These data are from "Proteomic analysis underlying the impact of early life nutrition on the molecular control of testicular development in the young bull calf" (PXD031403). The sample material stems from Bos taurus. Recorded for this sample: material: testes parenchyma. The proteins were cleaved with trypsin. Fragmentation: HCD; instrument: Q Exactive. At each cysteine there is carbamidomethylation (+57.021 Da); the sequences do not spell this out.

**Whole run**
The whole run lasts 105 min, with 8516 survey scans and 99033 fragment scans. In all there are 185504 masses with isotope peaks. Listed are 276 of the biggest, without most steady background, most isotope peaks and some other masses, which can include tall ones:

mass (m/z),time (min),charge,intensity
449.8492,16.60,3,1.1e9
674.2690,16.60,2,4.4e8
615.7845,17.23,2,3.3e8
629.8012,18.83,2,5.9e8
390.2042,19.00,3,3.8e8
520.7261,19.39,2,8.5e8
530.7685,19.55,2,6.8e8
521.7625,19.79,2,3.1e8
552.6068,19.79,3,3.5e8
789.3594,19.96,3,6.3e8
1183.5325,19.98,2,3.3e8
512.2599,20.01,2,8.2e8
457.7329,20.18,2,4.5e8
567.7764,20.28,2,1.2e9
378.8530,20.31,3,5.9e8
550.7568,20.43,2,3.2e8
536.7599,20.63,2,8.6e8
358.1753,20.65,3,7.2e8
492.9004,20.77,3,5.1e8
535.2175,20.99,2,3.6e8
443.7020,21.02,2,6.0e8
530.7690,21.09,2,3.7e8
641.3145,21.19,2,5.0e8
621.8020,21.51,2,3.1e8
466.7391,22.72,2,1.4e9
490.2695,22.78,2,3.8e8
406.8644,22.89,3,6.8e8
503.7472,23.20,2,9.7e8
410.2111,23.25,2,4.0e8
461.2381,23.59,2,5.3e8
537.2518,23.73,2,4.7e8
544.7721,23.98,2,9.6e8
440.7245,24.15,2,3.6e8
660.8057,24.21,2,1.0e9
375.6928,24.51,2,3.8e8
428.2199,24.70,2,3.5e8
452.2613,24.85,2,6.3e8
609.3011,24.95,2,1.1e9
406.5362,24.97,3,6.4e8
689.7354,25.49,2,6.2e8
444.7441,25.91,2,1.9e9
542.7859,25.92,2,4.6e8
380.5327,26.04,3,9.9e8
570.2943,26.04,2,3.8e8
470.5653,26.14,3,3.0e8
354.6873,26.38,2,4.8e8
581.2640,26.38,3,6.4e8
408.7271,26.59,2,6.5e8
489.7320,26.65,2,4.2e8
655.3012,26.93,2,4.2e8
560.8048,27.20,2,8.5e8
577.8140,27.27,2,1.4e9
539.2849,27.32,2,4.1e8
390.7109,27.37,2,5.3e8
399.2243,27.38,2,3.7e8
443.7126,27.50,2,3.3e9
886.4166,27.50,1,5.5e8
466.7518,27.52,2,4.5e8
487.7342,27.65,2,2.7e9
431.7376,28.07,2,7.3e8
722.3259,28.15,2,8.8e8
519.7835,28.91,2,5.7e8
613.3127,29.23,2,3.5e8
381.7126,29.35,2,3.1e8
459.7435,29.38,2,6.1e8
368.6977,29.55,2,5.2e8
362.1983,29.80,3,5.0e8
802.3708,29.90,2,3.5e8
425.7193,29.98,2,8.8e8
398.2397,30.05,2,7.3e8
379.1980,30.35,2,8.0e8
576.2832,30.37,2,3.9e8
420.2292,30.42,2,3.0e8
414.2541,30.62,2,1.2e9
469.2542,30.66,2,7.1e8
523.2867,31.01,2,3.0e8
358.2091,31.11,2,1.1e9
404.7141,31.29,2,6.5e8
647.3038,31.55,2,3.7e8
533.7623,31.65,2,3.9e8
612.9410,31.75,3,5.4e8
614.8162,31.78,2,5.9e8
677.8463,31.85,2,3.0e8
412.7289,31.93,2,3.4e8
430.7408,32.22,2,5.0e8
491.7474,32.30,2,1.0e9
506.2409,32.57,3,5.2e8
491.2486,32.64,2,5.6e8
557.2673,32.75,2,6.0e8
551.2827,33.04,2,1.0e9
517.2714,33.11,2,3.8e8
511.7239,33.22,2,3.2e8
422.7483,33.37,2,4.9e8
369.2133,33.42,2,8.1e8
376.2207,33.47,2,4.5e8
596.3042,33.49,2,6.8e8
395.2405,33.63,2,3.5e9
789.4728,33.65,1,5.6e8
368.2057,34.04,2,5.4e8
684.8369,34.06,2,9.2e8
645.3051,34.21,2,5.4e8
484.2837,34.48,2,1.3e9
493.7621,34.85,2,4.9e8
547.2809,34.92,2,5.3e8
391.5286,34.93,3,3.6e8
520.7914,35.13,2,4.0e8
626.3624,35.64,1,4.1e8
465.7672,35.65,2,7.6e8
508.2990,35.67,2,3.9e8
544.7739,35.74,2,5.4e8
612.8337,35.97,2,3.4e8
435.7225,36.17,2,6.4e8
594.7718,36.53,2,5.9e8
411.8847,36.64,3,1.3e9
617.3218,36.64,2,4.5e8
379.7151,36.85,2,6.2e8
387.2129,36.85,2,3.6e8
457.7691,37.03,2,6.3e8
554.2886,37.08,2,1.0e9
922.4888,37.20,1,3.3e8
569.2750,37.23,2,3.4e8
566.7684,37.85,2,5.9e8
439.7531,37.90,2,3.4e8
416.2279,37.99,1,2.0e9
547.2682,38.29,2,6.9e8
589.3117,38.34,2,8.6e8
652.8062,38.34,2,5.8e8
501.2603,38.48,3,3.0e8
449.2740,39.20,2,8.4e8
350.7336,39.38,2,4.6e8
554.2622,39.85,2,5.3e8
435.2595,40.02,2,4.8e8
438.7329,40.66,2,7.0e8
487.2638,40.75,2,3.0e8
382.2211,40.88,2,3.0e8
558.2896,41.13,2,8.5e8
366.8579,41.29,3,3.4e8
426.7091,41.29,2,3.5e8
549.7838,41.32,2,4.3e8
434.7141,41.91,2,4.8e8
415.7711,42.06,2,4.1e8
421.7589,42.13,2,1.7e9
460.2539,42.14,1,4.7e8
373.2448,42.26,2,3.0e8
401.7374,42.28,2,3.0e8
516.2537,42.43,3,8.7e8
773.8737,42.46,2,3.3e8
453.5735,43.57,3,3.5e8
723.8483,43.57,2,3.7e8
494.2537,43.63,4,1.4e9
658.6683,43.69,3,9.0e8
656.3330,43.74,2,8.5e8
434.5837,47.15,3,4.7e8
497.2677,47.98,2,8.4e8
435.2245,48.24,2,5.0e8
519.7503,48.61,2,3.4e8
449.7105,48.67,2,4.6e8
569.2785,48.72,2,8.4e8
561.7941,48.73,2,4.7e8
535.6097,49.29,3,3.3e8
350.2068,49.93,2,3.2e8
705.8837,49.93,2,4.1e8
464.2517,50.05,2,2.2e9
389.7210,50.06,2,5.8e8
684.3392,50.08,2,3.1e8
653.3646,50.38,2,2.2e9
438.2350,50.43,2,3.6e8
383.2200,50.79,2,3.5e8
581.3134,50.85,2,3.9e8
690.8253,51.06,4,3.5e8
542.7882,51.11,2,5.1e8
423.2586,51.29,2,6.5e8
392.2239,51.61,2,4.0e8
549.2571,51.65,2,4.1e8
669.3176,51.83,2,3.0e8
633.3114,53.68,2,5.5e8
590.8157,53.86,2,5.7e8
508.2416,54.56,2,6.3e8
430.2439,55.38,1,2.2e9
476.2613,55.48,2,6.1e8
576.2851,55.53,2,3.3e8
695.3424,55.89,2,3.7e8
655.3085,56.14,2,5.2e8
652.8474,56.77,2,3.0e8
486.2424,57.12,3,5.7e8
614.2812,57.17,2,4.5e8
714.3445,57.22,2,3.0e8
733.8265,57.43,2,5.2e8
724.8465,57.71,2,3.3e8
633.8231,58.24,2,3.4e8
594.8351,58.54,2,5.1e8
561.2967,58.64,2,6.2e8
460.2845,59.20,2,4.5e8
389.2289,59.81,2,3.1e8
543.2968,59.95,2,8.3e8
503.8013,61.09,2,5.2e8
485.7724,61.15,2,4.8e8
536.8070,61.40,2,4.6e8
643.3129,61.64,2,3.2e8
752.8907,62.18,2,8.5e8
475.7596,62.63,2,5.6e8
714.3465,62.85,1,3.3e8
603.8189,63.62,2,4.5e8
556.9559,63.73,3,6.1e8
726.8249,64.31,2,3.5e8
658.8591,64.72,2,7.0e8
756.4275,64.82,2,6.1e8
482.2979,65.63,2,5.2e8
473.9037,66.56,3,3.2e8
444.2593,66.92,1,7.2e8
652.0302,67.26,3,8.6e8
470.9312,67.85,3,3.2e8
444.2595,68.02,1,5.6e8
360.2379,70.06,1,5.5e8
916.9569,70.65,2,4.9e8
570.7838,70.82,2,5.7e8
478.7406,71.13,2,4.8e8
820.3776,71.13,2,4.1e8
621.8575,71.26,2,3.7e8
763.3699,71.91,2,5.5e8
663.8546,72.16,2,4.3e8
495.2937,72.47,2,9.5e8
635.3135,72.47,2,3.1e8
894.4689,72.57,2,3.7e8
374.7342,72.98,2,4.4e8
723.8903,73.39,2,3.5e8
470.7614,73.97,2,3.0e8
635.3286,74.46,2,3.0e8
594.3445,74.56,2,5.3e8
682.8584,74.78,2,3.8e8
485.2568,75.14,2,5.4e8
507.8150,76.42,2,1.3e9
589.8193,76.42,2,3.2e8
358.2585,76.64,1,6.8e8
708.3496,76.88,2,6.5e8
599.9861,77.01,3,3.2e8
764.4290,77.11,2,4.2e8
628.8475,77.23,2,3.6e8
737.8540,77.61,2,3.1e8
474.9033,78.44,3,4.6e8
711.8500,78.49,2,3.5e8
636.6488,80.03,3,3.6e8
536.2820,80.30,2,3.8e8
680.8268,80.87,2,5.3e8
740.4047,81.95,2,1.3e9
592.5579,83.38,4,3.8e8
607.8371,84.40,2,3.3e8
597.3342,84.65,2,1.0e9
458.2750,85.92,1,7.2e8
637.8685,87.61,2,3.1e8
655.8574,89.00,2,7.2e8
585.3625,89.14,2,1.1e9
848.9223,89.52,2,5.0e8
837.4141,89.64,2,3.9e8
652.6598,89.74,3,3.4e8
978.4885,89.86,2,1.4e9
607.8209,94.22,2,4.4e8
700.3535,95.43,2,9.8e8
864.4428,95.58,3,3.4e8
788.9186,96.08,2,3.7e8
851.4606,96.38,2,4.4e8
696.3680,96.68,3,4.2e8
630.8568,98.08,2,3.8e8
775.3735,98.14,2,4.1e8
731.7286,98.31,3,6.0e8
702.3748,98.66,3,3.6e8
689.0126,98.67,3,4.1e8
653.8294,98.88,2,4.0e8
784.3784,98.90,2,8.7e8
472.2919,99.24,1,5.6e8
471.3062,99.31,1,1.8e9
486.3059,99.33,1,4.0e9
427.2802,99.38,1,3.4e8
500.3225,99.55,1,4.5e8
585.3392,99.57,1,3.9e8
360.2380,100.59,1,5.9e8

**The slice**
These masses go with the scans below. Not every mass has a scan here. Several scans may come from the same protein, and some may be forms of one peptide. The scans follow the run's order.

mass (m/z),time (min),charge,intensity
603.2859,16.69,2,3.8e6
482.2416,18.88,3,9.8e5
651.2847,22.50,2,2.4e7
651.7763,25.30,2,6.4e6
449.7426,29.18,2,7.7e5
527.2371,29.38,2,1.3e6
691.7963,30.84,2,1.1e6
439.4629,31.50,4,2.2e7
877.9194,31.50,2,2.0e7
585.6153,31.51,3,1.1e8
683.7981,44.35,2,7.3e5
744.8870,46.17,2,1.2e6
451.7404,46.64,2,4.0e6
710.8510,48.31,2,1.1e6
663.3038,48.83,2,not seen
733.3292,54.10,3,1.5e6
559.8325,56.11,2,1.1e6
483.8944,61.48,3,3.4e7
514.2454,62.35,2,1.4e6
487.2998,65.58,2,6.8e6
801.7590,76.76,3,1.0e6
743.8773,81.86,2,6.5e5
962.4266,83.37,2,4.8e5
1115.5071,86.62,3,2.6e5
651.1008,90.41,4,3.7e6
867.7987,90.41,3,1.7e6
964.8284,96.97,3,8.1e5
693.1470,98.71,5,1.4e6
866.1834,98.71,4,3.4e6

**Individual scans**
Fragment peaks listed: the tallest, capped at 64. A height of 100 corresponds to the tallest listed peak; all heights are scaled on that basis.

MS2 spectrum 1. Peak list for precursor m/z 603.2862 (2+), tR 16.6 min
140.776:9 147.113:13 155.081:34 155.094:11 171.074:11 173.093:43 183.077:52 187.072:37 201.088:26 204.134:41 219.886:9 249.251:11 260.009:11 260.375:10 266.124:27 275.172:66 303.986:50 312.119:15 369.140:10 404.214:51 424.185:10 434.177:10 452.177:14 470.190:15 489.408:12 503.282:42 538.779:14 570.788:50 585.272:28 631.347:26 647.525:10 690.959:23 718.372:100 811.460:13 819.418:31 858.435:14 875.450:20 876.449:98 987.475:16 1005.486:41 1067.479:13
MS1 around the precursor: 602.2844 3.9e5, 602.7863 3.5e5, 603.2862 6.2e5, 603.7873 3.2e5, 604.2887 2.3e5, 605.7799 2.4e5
Ranking:
* EAEGTSQVEAGK (99%)
Marked peaks: 147.113 [y1]; 173.093 [a2]; 183.077 [b2-H2O]; 187.072 [EG internal]; 201.088 [b2]; 204.134 [y2]; 275.172 [y3]; 312.119 [b3-H2O]; 369.140 [b4-H2O]; 404.214 [y4]; 470.190 [b5-H2O]; 503.282 [y5]; 631.347 [y6]; 718.372 [y7]; 819.418 [y8]; 858.435 [y9-H2O]; 876.449 [y9]; 987.475 [y10-H2O]; 1005.486 [y10]

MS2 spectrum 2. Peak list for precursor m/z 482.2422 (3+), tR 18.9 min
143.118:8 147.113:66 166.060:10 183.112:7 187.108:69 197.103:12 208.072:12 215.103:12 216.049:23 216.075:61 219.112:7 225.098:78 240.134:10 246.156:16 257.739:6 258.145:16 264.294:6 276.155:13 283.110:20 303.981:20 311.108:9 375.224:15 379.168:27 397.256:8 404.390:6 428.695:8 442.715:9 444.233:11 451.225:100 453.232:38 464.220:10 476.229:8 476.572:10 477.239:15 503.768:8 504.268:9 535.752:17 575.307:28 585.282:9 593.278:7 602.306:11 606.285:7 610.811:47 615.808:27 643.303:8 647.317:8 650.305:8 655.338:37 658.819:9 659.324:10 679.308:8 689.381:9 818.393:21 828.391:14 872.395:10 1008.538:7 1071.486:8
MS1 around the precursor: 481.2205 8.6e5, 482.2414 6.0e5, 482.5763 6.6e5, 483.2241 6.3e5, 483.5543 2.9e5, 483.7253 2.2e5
Ranking: none found

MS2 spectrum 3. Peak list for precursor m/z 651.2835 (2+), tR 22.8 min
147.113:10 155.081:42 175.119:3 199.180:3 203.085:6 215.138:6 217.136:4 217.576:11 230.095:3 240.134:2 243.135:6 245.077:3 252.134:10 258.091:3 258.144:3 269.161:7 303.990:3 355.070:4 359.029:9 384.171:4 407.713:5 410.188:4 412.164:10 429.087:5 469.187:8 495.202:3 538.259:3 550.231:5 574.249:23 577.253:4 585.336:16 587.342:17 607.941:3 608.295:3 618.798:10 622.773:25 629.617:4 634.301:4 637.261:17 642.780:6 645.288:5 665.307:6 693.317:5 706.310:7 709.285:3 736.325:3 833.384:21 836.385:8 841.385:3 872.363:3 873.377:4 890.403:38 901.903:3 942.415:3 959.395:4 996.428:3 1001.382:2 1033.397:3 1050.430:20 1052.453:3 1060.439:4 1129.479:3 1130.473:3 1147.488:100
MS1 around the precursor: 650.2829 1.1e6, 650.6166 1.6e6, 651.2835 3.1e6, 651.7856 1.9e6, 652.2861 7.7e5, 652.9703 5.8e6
Ranking:
* GPPCGPVSCNEK (99%)
Marked peaks: 147.113 [y1]; 155.081 [b2]; 230.095 [PC-CO internal]; 252.134 [b3]; 258.091 [PC internal]; 258.144 [y2-H2O]; 384.171 [a4]; 412.164 [b4]; 469.187 [b5]; 550.231 [y4]; 574.249 [y10++]; 622.773 [y11++]; 637.261 [y5]; 665.307 [b7]; 736.325 [y6]; 833.384 [y7]; 873.377 [y8-NH3]; 890.403 [y8]; 1050.430 [y9]; 1129.479 [y10-H2O]; 1147.488 [y10]

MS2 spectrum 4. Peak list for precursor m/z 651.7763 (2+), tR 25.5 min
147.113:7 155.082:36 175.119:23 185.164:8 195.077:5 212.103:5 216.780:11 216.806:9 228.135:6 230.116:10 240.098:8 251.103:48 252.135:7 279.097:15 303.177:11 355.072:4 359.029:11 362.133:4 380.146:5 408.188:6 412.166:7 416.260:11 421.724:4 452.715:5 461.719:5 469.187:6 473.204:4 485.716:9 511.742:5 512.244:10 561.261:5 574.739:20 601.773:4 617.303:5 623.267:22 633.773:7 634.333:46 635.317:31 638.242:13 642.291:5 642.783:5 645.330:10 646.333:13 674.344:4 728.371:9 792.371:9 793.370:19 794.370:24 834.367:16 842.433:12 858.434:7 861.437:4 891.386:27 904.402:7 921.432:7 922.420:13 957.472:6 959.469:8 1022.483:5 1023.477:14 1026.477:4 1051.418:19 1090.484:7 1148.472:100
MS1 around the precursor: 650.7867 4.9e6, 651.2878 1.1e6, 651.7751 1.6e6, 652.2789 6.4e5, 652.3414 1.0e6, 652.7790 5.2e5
Compared with scan 3, this peptide measures about 0.99 Da heavier. Recurring here: that scan's b2, b3, b4, b5 and y1. Shifted by that mass: scan 3's y5 to 638.242, y7 to 834.367, y8 to 891.386, y9 to 1051.418, y10 to 1148.472.
Ranking:
* GPPCGPVSCN[Deamidated]EK (85%)
* another sequence or form (15%)
Marked peaks: 147.113 [y1]; 155.082 [b2]; 252.135 [b3]; 412.166 [b4]; 469.187 [b5]; 574.739 [y10++]; 623.267 [y11++]; 638.242 [y5]; 834.367 [y7]; 891.386 [y8]; 1051.418 [y9]; 1148.472 [y10]

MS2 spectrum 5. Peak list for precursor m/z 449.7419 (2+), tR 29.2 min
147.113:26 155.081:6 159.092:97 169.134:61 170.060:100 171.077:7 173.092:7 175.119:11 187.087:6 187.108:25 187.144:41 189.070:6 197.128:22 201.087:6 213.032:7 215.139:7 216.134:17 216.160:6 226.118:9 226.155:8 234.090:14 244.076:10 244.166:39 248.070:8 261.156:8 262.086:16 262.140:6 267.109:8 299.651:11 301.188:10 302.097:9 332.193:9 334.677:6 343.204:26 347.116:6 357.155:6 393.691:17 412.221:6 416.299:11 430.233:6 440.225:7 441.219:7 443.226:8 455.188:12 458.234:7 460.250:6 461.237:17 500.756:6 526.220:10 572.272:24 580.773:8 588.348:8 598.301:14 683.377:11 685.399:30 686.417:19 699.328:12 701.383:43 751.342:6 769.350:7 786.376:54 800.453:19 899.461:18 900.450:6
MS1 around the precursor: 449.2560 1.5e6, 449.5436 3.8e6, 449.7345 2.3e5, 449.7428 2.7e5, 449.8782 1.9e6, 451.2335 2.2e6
Ranking: unknown

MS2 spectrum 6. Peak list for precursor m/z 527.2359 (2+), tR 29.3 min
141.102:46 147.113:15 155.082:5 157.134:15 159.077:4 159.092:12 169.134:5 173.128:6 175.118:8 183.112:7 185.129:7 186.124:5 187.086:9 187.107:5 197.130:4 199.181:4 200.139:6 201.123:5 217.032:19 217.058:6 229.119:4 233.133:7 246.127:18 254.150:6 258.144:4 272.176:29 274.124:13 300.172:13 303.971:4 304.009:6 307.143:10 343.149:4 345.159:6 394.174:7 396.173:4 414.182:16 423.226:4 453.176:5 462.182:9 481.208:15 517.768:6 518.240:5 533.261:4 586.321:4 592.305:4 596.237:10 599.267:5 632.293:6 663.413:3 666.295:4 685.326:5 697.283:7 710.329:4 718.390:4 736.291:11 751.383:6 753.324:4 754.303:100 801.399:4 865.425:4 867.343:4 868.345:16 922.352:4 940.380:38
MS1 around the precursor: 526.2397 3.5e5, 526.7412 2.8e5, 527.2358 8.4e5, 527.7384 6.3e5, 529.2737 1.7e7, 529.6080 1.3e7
Ranking:
* IWGTDSSCK (99%)
Marked peaks: 147.113 [y1]; 159.077 [GT internal]; 159.092 [Imm-W]; 272.176 [a2]; 300.172 [b2]; 307.143 [y2]; 394.174 [y3]; 462.182 [y8-NH3++]; 481.208 [y4]; 596.237 [y5]; 697.283 [y6]; 736.291 [y7-H2O]; 754.303 [y7]; 940.380 [y8]

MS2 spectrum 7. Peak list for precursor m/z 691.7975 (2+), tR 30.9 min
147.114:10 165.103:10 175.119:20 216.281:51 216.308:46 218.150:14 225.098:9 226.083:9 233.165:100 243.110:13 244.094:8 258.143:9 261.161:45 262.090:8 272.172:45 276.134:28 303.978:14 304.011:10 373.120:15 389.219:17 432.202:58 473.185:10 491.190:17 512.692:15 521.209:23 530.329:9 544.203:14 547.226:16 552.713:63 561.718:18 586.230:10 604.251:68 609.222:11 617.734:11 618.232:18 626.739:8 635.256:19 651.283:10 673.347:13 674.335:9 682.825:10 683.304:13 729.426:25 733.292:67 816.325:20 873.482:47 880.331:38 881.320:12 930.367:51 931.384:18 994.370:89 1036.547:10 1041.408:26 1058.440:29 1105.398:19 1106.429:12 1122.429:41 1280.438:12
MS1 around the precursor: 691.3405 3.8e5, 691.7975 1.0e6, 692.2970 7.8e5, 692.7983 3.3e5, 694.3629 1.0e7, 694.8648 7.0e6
Ranking:
* LFQNM[Oxidation]EGDCPR (99%)
Marked peaks: 175.119 [y1]; 233.165 [a2]; 243.110 [QN internal]; 261.161 [b2]; 272.172 [y2]; 276.134 [FQ internal]; 373.120 [DCP internal]; 389.219 [b3]; 432.202 [y3]; 547.226 [y4]; 552.713 [y9-H2O++]; 561.718 [y9++]; 604.251 [y5]; 626.739 [y10-NH3++]; 635.256 [y10++]; 733.292 [y6]; 816.325 [y7-CH4SO]; 880.331 [y7]; 930.367 [y8-CH4SO]; 994.370 [y8]; 1105.398 [y9-NH3]; 1122.429 [y9]

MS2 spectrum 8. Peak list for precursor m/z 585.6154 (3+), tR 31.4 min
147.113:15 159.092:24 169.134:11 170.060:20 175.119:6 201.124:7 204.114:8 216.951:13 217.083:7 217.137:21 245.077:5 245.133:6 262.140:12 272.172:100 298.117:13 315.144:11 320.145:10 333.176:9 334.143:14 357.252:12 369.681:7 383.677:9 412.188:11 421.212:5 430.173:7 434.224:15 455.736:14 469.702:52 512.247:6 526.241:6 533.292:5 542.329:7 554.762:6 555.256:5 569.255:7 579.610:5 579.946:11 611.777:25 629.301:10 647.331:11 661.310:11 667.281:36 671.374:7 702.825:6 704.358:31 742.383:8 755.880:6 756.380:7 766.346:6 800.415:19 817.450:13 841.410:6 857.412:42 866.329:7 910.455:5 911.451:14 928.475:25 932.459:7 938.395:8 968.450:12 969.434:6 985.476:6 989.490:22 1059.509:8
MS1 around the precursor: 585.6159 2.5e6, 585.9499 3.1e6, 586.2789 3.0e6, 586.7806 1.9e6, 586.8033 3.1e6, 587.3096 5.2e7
Ranking:
* DEERHVGDLGNVTADK (99%)
Marked peaks: 147.113 [y1]; 201.124 [VT internal]; 217.083 [a2]; 245.077 [b2]; 262.140 [y2]; 333.176 [y3]; 334.143 [b5++]; 383.677 [b6++]; 412.188 [b7++]; 434.224 [y4]; 469.702 [b8++]; 526.241 [b9++]; 533.292 [y5]; 579.610 [p-H2O+++]; 579.946 [p-H2O+++ isotope]; 611.777 [b11++]; 647.331 [y6]; 661.310 [b12++]; 667.281 [b5]; 702.825 [b13-H2O++]; 704.358 [y7]; 755.880 [y14++]; 756.380 [y14++ isotope]; 766.346 [b6]; 800.415 [y8-NH3]; 932.459 [y9]; 938.395 [b8]; 989.490 [y10]

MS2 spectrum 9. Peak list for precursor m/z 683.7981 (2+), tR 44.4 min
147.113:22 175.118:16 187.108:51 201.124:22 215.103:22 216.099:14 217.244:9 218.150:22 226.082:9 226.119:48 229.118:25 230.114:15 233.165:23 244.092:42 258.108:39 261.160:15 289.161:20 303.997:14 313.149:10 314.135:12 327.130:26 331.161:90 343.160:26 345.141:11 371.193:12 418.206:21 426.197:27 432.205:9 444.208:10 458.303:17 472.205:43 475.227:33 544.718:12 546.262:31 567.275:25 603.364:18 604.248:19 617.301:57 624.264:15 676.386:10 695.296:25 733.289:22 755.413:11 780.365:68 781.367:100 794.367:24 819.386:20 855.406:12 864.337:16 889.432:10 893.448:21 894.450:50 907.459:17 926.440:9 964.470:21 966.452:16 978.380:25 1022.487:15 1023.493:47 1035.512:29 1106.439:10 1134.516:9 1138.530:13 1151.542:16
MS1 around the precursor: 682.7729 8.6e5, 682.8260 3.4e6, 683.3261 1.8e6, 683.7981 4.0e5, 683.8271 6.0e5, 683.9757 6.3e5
Relative to scan 7, the neutral mass is about 16.00 Da lighter. Shared peaks include that scan's b2, y1, y3, y5 and y6. Moved by the same mass: scan 7's y7 to 864.337, y8 to 978.380, y9 to 1106.439.
Ranking:
* LFQNMEGDCPR (90%)
Marked peaks: 175.118 [y1]; 233.165 [a2]; 261.160 [b2]; 432.205 [y3]; 544.718 [y9-H2O++]; 604.248 [y5]; 733.289 [y6]; 864.337 [y7]; 978.380 [y8]; 1106.439 [y9]
Likely co-fragmented peptide: DVQELYAAGENR, charge 2, m/z 682.82; its peaks: 215.103 [b2]; 289.161 [y2]; 343.160 [b3]; 418.206 [y3]; 472.205 [b4]; 475.227 [y4]; 546.262 [y5]; 617.301 [y6]; 780.365 [y7]; 819.386 [b7]; 893.448 [y8]; 1022.487 [y9]

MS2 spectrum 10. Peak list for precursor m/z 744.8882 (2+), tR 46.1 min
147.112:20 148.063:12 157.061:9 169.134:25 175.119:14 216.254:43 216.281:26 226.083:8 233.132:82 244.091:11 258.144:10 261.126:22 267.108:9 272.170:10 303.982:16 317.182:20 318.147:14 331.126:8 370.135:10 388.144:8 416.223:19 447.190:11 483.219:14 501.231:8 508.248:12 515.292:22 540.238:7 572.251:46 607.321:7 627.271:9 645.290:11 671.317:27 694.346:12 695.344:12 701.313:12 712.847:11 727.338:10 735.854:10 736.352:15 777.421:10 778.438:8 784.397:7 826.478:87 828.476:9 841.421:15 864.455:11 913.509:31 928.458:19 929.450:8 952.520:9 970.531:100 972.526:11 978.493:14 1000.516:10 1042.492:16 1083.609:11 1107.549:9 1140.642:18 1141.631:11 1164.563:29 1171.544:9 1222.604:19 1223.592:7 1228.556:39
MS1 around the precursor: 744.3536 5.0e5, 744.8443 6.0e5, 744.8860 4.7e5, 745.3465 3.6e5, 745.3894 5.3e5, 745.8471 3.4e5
Ranking:
* SSSSGLGSPTIVGSPR (99%)
Marked peaks: 157.061 [b2-H2O]; 175.119 [y1]; 244.091 [b3-H2O]; 258.144 [SGL internal]; 272.170 [y2]; 331.126 [b4-H2O]; 388.144 [b5-H2O]; 416.223 [y4]; 501.231 [b6-H2O]; 515.292 [y5]; 645.290 [b8-H2O]; 826.478 [y8]; 913.509 [y9]; 952.520 [y10-H2O]; 970.531 [y10]; 1083.609 [y11]; 1140.642 [y12]

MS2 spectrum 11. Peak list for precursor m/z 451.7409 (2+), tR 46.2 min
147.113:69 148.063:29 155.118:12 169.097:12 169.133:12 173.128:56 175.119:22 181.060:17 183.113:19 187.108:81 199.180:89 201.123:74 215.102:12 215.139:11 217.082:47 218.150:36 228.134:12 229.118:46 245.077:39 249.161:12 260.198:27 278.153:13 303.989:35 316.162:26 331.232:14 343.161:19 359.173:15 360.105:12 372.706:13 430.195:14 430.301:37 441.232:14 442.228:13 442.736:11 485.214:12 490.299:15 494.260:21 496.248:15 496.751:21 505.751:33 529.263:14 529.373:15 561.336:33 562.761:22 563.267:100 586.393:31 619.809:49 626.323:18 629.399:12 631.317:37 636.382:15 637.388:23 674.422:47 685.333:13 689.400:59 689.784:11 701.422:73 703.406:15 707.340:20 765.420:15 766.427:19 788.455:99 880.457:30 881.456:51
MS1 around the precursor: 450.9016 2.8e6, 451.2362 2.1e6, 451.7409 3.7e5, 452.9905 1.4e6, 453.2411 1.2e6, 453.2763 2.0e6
Ranking:
* GTIHFEAK (98%)
Marked peaks: 147.113 [y1]; 201.123 [y2-NH3]; 218.150 [y2]; 316.162 [y5++]; 372.706 [y6++]; 442.736 [p-H2O++]; 494.260 [y4]; 631.317 [y5]; 685.333 [b6]

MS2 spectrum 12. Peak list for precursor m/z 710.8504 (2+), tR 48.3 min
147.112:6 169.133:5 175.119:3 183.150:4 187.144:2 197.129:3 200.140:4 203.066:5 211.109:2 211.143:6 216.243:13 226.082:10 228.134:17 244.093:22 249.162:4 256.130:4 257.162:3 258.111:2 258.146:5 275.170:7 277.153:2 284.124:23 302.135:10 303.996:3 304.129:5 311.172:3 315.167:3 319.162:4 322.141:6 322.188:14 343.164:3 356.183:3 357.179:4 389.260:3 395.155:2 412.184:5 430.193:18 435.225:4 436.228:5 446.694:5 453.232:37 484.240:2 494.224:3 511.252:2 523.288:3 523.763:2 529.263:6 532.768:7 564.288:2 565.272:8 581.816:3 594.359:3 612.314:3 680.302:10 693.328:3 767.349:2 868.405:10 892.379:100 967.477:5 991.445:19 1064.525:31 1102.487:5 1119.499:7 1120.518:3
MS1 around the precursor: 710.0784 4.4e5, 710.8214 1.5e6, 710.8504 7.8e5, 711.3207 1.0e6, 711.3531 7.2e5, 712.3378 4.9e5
Ranking:
* ENLPVTEDNYVK (99%)
Marked peaks: 147.112 [y1]; 226.082 [b2-H2O]; 244.093 [b2]; 357.179 [b3]; 484.240 [y8++]; 523.288 [y4]; 523.763 [y9-H2O++]; 532.768 [y9++]; 767.349 [y6]; 868.405 [y7]; 967.477 [y8]; 1064.525 [y9]
Likely co-fragmented peptide: DSVQVPDDQDFR, charge 2, m/z 710.82; its peaks: 175.119 [y1]; 203.066 [b2]; 302.135 [b3]; 322.188 [y2]; 430.193 [b4]; 529.263 [b5]; 565.272 [y4]; 680.302 [y5]; 892.379 [y7]; 991.445 [y8]

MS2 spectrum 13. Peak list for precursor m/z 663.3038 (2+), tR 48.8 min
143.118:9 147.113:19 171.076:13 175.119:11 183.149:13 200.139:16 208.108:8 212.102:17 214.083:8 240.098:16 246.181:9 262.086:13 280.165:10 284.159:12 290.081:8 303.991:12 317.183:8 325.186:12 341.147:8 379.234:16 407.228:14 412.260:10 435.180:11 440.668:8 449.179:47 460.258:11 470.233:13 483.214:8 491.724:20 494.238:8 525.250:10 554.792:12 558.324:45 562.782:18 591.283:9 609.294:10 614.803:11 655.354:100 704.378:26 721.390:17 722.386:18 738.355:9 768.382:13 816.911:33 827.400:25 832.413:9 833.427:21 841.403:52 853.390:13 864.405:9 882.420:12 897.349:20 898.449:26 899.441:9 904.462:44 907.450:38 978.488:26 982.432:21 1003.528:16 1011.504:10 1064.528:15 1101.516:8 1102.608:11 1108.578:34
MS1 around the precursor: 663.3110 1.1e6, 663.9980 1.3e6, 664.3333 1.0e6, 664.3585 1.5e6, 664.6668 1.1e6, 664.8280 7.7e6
Ranking: no confident match

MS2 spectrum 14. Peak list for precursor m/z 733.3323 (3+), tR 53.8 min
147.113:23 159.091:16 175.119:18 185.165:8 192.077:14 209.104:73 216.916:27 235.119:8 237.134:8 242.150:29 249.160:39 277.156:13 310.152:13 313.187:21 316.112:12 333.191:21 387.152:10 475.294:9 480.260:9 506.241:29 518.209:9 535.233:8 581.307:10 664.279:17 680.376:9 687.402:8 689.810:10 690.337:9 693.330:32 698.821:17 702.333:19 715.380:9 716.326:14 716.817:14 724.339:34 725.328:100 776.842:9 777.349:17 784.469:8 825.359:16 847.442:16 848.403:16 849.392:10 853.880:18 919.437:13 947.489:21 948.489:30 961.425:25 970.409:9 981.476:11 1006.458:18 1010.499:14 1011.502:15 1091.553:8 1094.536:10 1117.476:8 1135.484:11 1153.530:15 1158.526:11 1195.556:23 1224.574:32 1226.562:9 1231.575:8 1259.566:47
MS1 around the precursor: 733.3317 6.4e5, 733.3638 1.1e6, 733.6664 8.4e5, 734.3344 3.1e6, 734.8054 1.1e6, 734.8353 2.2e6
Ranking:
* HVVSCSSQDSTYCAENLLK (90%)
Marked peaks: 147.113 [y1]; 237.134 [b2]; 687.402 [y6]; 847.442 [y7]; 1010.499 [y8]; 1011.502 [y8 isotope]
Likely co-fragmented peptide: LQAFSAAIENCNK, charge 2, m/z 733.36; its peaks: 242.150 [b2]; 313.187 [b3]; 535.233 [y4]; 1006.458 [y9]; 1153.530 [y10]; 1224.574 [y11]

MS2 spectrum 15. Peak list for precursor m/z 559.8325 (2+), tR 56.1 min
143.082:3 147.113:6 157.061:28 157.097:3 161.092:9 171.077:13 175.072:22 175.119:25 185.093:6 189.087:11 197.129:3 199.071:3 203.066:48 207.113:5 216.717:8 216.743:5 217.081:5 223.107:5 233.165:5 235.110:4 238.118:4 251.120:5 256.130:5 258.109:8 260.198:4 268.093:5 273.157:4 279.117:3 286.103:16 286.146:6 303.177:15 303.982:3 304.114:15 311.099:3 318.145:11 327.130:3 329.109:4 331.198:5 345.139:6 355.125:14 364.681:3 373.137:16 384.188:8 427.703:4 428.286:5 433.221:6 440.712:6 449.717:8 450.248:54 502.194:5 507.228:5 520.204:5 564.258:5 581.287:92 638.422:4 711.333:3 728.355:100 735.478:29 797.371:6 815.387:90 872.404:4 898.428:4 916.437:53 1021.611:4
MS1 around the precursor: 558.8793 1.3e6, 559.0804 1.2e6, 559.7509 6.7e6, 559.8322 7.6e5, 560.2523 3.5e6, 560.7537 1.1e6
Ranking:
* PSAQPPLPALK (90%)
Marked peaks: 147.113 [y1]; 157.097 [a2]; 185.093 [b2]; 238.118 [b3-H2O]; 256.130 [b3]; 260.198 [y2]; 384.188 [b4]; 428.286 [y4]; 638.422 [y6]; 735.478 [y7]; 1021.611 [y10]

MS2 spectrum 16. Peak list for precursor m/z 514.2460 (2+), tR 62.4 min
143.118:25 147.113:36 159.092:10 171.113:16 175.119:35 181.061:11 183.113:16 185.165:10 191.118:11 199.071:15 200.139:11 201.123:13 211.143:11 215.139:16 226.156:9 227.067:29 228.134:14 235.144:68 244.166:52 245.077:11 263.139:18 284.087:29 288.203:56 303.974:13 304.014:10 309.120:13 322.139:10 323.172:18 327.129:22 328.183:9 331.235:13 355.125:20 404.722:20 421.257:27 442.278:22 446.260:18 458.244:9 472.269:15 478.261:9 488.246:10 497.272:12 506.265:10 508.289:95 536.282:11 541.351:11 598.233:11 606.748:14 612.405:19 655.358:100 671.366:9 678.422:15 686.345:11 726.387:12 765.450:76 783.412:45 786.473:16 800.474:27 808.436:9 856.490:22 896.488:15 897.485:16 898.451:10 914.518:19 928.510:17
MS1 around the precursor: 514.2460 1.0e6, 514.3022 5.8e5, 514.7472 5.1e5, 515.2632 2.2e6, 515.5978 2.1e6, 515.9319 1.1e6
Ranking:
* EDGAFSFVR (99%)
Marked peaks: 175.119 [y1]; 227.067 [b2-H2O]; 245.077 [b2]; 284.087 [b3-H2O]; 328.183 [y5++]; 355.125 [b4-H2O]; 421.257 [y3]; 508.289 [y4]; 655.358 [y5]; 783.412 [y7]; 898.451 [y8]

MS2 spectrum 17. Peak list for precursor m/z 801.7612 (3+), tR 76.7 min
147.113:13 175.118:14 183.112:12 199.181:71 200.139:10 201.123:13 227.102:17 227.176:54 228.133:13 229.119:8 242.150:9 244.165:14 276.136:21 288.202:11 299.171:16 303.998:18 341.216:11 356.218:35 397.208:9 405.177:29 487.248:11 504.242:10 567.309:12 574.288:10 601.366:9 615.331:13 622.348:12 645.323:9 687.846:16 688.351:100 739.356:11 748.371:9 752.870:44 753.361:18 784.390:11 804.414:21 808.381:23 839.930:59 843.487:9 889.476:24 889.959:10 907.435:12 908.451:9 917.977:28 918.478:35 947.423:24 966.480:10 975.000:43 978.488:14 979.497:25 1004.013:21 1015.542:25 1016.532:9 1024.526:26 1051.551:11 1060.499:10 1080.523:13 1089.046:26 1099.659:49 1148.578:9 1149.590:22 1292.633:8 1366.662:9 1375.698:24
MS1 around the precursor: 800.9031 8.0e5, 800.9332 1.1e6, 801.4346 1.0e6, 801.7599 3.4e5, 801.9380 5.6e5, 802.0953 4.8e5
Ranking:
* LLEVNGVALQDAEHQQAVEALR (99%)
Marked peaks: 175.118 [y1]; 199.181 [a2]; 227.176 [b2]; 228.133 [GVA internal]; 288.202 [y2]; 299.171 [QAV internal]; 341.216 [GVAL internal]; 356.218 [b3]; 739.356 [y13-NH3++]; 804.414 [y14++]; 839.930 [y15++]; 889.476 [y16++]; 917.977 [y17++]; 918.478 [y17++ isotope]; 966.480 [y18-NH3++]; 975.000 [y18++]; 1015.542 [y19-H2O++]; 1024.526 [y19++]; 1051.551 [y9]; 1080.523 [y20-NH3++]; 1089.046 [y20++]; 1366.662 [y12]
Likely co-fragmented peptide: LLPEGLAVYASPENK, charge 2, m/z 800.93; its peaks: 147.113 [y1]; 487.248 [y4]; 645.323 [y6]; 808.381 [y7]; 978.488 [y9]

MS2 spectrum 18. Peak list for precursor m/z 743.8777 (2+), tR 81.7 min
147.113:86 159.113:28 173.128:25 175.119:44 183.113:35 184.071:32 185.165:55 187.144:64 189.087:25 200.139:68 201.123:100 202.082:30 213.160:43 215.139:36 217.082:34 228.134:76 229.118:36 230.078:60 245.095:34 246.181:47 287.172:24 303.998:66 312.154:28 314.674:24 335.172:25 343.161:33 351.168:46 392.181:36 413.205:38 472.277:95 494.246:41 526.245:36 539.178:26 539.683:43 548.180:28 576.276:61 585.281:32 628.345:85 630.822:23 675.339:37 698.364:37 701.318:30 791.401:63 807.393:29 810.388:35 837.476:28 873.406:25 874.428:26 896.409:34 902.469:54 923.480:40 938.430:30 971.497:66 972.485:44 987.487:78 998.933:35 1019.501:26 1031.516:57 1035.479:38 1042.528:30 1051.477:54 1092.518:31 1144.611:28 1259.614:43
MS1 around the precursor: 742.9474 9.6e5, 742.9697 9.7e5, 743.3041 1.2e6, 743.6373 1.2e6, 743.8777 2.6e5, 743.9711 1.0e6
Ranking:
* NLDLENLVTDANR (99%)
Marked peaks: 175.119 [y1]; 200.139 [a2]; 228.134 [b2]; 343.161 [b3]; 576.276 [y5]; 585.281 [b5]; 675.339 [y6]; 902.469 [y8]; 1031.516 [y9]; 1144.611 [y10]; 1259.614 [y11]

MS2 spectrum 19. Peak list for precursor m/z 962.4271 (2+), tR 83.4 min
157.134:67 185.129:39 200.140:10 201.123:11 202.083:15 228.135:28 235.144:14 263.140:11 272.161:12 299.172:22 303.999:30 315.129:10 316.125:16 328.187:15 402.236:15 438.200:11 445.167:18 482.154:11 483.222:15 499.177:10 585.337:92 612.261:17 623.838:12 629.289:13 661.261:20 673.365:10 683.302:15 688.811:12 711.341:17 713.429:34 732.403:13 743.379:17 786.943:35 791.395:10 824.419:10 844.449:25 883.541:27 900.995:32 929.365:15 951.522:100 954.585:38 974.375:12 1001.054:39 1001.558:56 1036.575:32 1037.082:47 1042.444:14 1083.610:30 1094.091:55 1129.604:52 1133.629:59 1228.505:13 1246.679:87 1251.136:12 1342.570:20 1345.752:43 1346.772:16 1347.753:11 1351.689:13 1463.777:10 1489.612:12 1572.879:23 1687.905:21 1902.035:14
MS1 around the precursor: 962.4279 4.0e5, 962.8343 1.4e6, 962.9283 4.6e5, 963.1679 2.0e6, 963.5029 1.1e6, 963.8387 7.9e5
Ranking:
* YVTAFNGELEDYMSER (90%)
Marked peaks: 235.144 [a2]; 263.140 [b2]; 929.365 [y7]; 1042.444 [y8]; 1228.505 [y10]; 1342.570 [y11]; 1489.612 [y12]

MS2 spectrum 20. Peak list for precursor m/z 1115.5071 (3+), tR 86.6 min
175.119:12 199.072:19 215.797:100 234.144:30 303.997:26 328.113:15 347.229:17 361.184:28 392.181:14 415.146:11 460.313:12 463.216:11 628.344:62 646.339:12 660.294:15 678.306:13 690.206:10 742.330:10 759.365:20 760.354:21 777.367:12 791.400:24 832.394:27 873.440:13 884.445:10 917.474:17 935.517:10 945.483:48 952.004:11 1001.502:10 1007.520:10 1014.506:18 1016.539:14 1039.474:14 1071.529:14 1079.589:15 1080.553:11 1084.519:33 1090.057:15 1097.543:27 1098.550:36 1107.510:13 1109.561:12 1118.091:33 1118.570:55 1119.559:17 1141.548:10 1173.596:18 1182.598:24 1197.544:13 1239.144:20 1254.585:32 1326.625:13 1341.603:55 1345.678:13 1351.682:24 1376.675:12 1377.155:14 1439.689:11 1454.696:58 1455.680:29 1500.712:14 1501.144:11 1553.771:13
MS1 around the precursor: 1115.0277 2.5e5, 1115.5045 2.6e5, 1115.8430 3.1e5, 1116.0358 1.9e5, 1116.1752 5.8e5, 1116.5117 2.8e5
Ranking:
* ESESCDCLQGFQ[Deamidated]LTHSLGGGTGSGM[Oxidation]GTLLISK (85%)
* another sequence or form (15%)
Marked peaks: 199.072 [b2-H2O]; 234.144 [y2]; 328.113 [b3-H2O]; 347.229 [y3]; 415.146 [b4-H2O]; 460.313 [y4]; 690.206 [b6-H2O]; 935.517 [y9]; 952.004 [y20++]; 1007.520 [y21-H2O++]; 1016.539 [y21++]; 1079.589 [y11]; 1090.057 [y22++]; 1109.561 [y23-H2O++]; 1118.570 [y23++]; 1173.596 [y24-H2O++]; 1182.598 [y24++]; 1239.144 [y25++]; 1351.682 [y15]; 1376.675 [y27++]

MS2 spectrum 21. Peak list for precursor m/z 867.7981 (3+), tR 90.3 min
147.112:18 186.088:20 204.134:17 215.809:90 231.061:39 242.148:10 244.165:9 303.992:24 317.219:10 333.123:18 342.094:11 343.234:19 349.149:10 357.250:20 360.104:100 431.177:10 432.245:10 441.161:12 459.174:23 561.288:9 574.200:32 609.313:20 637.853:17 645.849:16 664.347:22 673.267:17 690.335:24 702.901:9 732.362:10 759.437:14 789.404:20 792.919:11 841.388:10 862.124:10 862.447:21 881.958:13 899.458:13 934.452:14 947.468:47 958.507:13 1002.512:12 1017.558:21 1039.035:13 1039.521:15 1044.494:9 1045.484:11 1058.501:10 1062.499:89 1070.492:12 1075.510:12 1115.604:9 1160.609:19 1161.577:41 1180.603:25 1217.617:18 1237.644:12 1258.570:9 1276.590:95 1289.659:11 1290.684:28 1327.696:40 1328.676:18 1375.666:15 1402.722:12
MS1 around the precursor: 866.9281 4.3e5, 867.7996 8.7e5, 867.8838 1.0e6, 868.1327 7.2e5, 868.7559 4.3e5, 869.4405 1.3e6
Ranking:
* KISELDAFLKEPDLNEANLSNLK (90%)
Marked peaks: 147.112 [y1]; 637.853 [b11++]; 664.347 [y12++]; 759.437 [y7]; 792.919 [y14++]; 862.124 [p-NH3+++]; 958.507 [y17++]; 1002.512 [y9]; 1017.558 [b9]; 1115.604 [y10]; 1180.603 [y21++]; 1327.696 [y12]
Likely co-fragmented peptide: M[Oxidation]GQLEGWQVFAEPKV, charge 2, m/z 867.93; its peaks: 333.123 [b3]; 343.234 [y3]; 1045.484 [b9]; 1160.609 [y10]; 1289.659 [y11]

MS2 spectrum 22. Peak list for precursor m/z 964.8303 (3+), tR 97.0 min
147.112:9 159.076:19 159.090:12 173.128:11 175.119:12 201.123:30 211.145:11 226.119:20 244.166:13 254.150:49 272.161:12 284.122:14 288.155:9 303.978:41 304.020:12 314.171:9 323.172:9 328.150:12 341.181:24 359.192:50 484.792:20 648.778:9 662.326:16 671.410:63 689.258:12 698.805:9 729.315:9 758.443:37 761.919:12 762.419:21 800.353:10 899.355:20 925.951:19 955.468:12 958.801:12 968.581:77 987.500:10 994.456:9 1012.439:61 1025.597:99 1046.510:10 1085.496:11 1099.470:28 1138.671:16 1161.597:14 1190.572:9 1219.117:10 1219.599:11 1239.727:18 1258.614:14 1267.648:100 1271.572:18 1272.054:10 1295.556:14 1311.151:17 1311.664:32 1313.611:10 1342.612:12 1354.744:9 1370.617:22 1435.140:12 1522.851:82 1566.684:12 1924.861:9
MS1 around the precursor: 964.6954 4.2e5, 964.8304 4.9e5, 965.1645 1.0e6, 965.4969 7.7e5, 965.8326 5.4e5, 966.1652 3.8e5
Ranking:
* ASLSPDASDFEHIPADTLGPLSPAGSLVK (99%)
Marked peaks: 147.112 [y1]; 159.076 [b2]; 173.128 [SL-CO internal]; 201.123 [SL internal]; 211.145 [IP internal]; 226.119 [PAG internal]; 244.166 [a3]; 254.150 [b3-H2O]; 272.161 [b3]; 284.122 [PDA internal]; 288.155 [SLS internal]; 341.181 [b4-H2O]; 359.192 [b4]; 484.792 [y10++]; 671.410 [y7]; 758.443 [y8]; 761.919 [y16++]; 762.419 [y16++ isotope]; 968.581 [y10]; 1025.597 [y11]; 1138.671 [y12]; 1161.597 [y23++]; 1219.117 [y24++]; 1239.727 [y13]; 1258.614 [b26-H2O++]; 1267.648 [y25++]; 1311.151 [y26++]; 1311.664 [y26++ isotope]; 1354.744 [y14]; 1370.617 [b13]; 1522.851 [y16]; 1924.861 [b19]

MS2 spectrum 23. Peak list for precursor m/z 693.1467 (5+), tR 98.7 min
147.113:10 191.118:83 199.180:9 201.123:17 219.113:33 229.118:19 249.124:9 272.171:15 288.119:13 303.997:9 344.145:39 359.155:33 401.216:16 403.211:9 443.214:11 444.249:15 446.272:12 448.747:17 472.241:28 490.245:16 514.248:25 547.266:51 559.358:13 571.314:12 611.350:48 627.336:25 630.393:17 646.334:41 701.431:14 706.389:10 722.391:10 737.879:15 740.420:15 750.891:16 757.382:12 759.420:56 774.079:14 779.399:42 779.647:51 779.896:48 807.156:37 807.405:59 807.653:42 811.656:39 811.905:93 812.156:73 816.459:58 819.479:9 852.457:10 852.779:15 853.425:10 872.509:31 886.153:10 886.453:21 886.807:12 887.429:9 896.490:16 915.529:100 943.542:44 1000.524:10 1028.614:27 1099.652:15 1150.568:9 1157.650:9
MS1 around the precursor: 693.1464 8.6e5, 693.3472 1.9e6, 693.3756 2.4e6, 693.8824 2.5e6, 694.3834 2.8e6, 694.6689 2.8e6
Ranking:
* AFEDDDITHVEGSVDPVRDIEIIHEELQLK (90%)
Marked peaks: 147.113 [y1]; 191.118 [a2]; 219.113 [b2]; 448.747 [y7++]; 611.350 [y15+++]; 630.393 [y5]; 740.420 [y12++]; 759.420 [y6]; 852.457 [y22+++]; 886.153 [y23+++]; 896.490 [y7]; 1000.524 [y26+++]
Likely co-fragmented peptide: TGEAIVDAALSALR, charge 2, m/z 693.88; its peaks: 288.119 [b3]; 359.155 [b4]; 446.272 [y4]; 472.241 [b5]; 559.358 [y5]; 571.314 [b6]; 701.431 [y7]; 816.459 [y8]; 915.529 [y9]; 1028.614 [y10]; 1099.652 [y11]

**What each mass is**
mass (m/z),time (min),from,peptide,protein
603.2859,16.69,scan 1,EAEGTSQVEAGK,L-caldesmon (Q8HYY3)
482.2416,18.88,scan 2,unknown,-
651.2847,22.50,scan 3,GPPCGPVSCNEK,a variant or close relative of PSME1
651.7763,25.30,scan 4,GPPCGPVSCN[Deamidated]EK,a variant or close relative of PSME1
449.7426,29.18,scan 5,unknown,-
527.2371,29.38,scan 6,IWGTDSSCK,TFRC
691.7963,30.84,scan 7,LFQNM[Oxidation]EGDCPR,TFRC
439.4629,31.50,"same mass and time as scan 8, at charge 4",DEERHVGDLGNVTADK,SOD1
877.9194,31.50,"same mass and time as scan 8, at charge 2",DEERHVGDLGNVTADK,SOD1
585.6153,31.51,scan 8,DEERHVGDLGNVTADK,SOD1
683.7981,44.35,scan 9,LFQNMEGDCPR,TFRC
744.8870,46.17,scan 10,SSSSGLGSPTIVGSPR,MYADM
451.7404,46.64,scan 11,GTIHFEAK,SOD1
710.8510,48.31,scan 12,ENLPVTEDNYVK,CRYZL1
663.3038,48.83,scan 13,unknown,-
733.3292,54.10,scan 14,HVVSCSSQDSTYCAENLLK,XRCC1
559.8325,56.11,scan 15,PSAQPPLPALK,XRCC1
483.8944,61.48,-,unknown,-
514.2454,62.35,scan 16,EDGAFSFVR,SNX17
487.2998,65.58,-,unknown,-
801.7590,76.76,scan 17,LLEVNGVALQDAEHQQAVEALR,SCRIB
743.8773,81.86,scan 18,NLDLENLVTDANR,COPG1
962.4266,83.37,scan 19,YVTAFNGELEDYMSER,XRCC1
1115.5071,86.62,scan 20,ESESCDCLQGFQ[Deamidated]LTHSLGGGTGSGM[Oxidation]GTLLISK,TUBB2B
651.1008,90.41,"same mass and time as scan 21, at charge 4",KISELDAFLKEPDLNEANLSNLK,PSME1
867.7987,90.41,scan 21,KISELDAFLKEPDLNEANLSNLK,PSME1
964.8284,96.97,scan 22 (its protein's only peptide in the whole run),ASLSPDASDFEHIPADTLGPLSPAGSLVK,SPECC1 (rests on one peptide)
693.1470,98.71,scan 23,AFEDDDITHVEGSVDPVRDIEIIHEELQLK,OLA1
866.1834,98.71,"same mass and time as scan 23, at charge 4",AFEDDDITHVEGSVDPVRDIEIIHEELQLK,OLA1

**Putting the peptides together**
- Scans 3, 4 and 21: 2 peptides of Proteasome activator complex subunit 1 (PSME1, Q4U5R3) or of its close relatives.
- Scans 6, 7 and 9: 2 peptides of Transferrin receptor protein 1 (TFRC, A0AAA9U1C1). These scans cover residues 391-410 of its 806 residues.
- Scans 8 and 11: 2 peptides of Superoxide dismutase [Cu-Zn] (SOD1, P00442). These scans cover residues 17-24 and 75-90 of its 152 residues.
- Scans 14, 15 and 19: 3 peptides of DNA repair protein XRCC1 (XRCC1, A0AAA9RVI0). These scans cover residues 8-26, 284-294 and 589-604 of its 657 residues.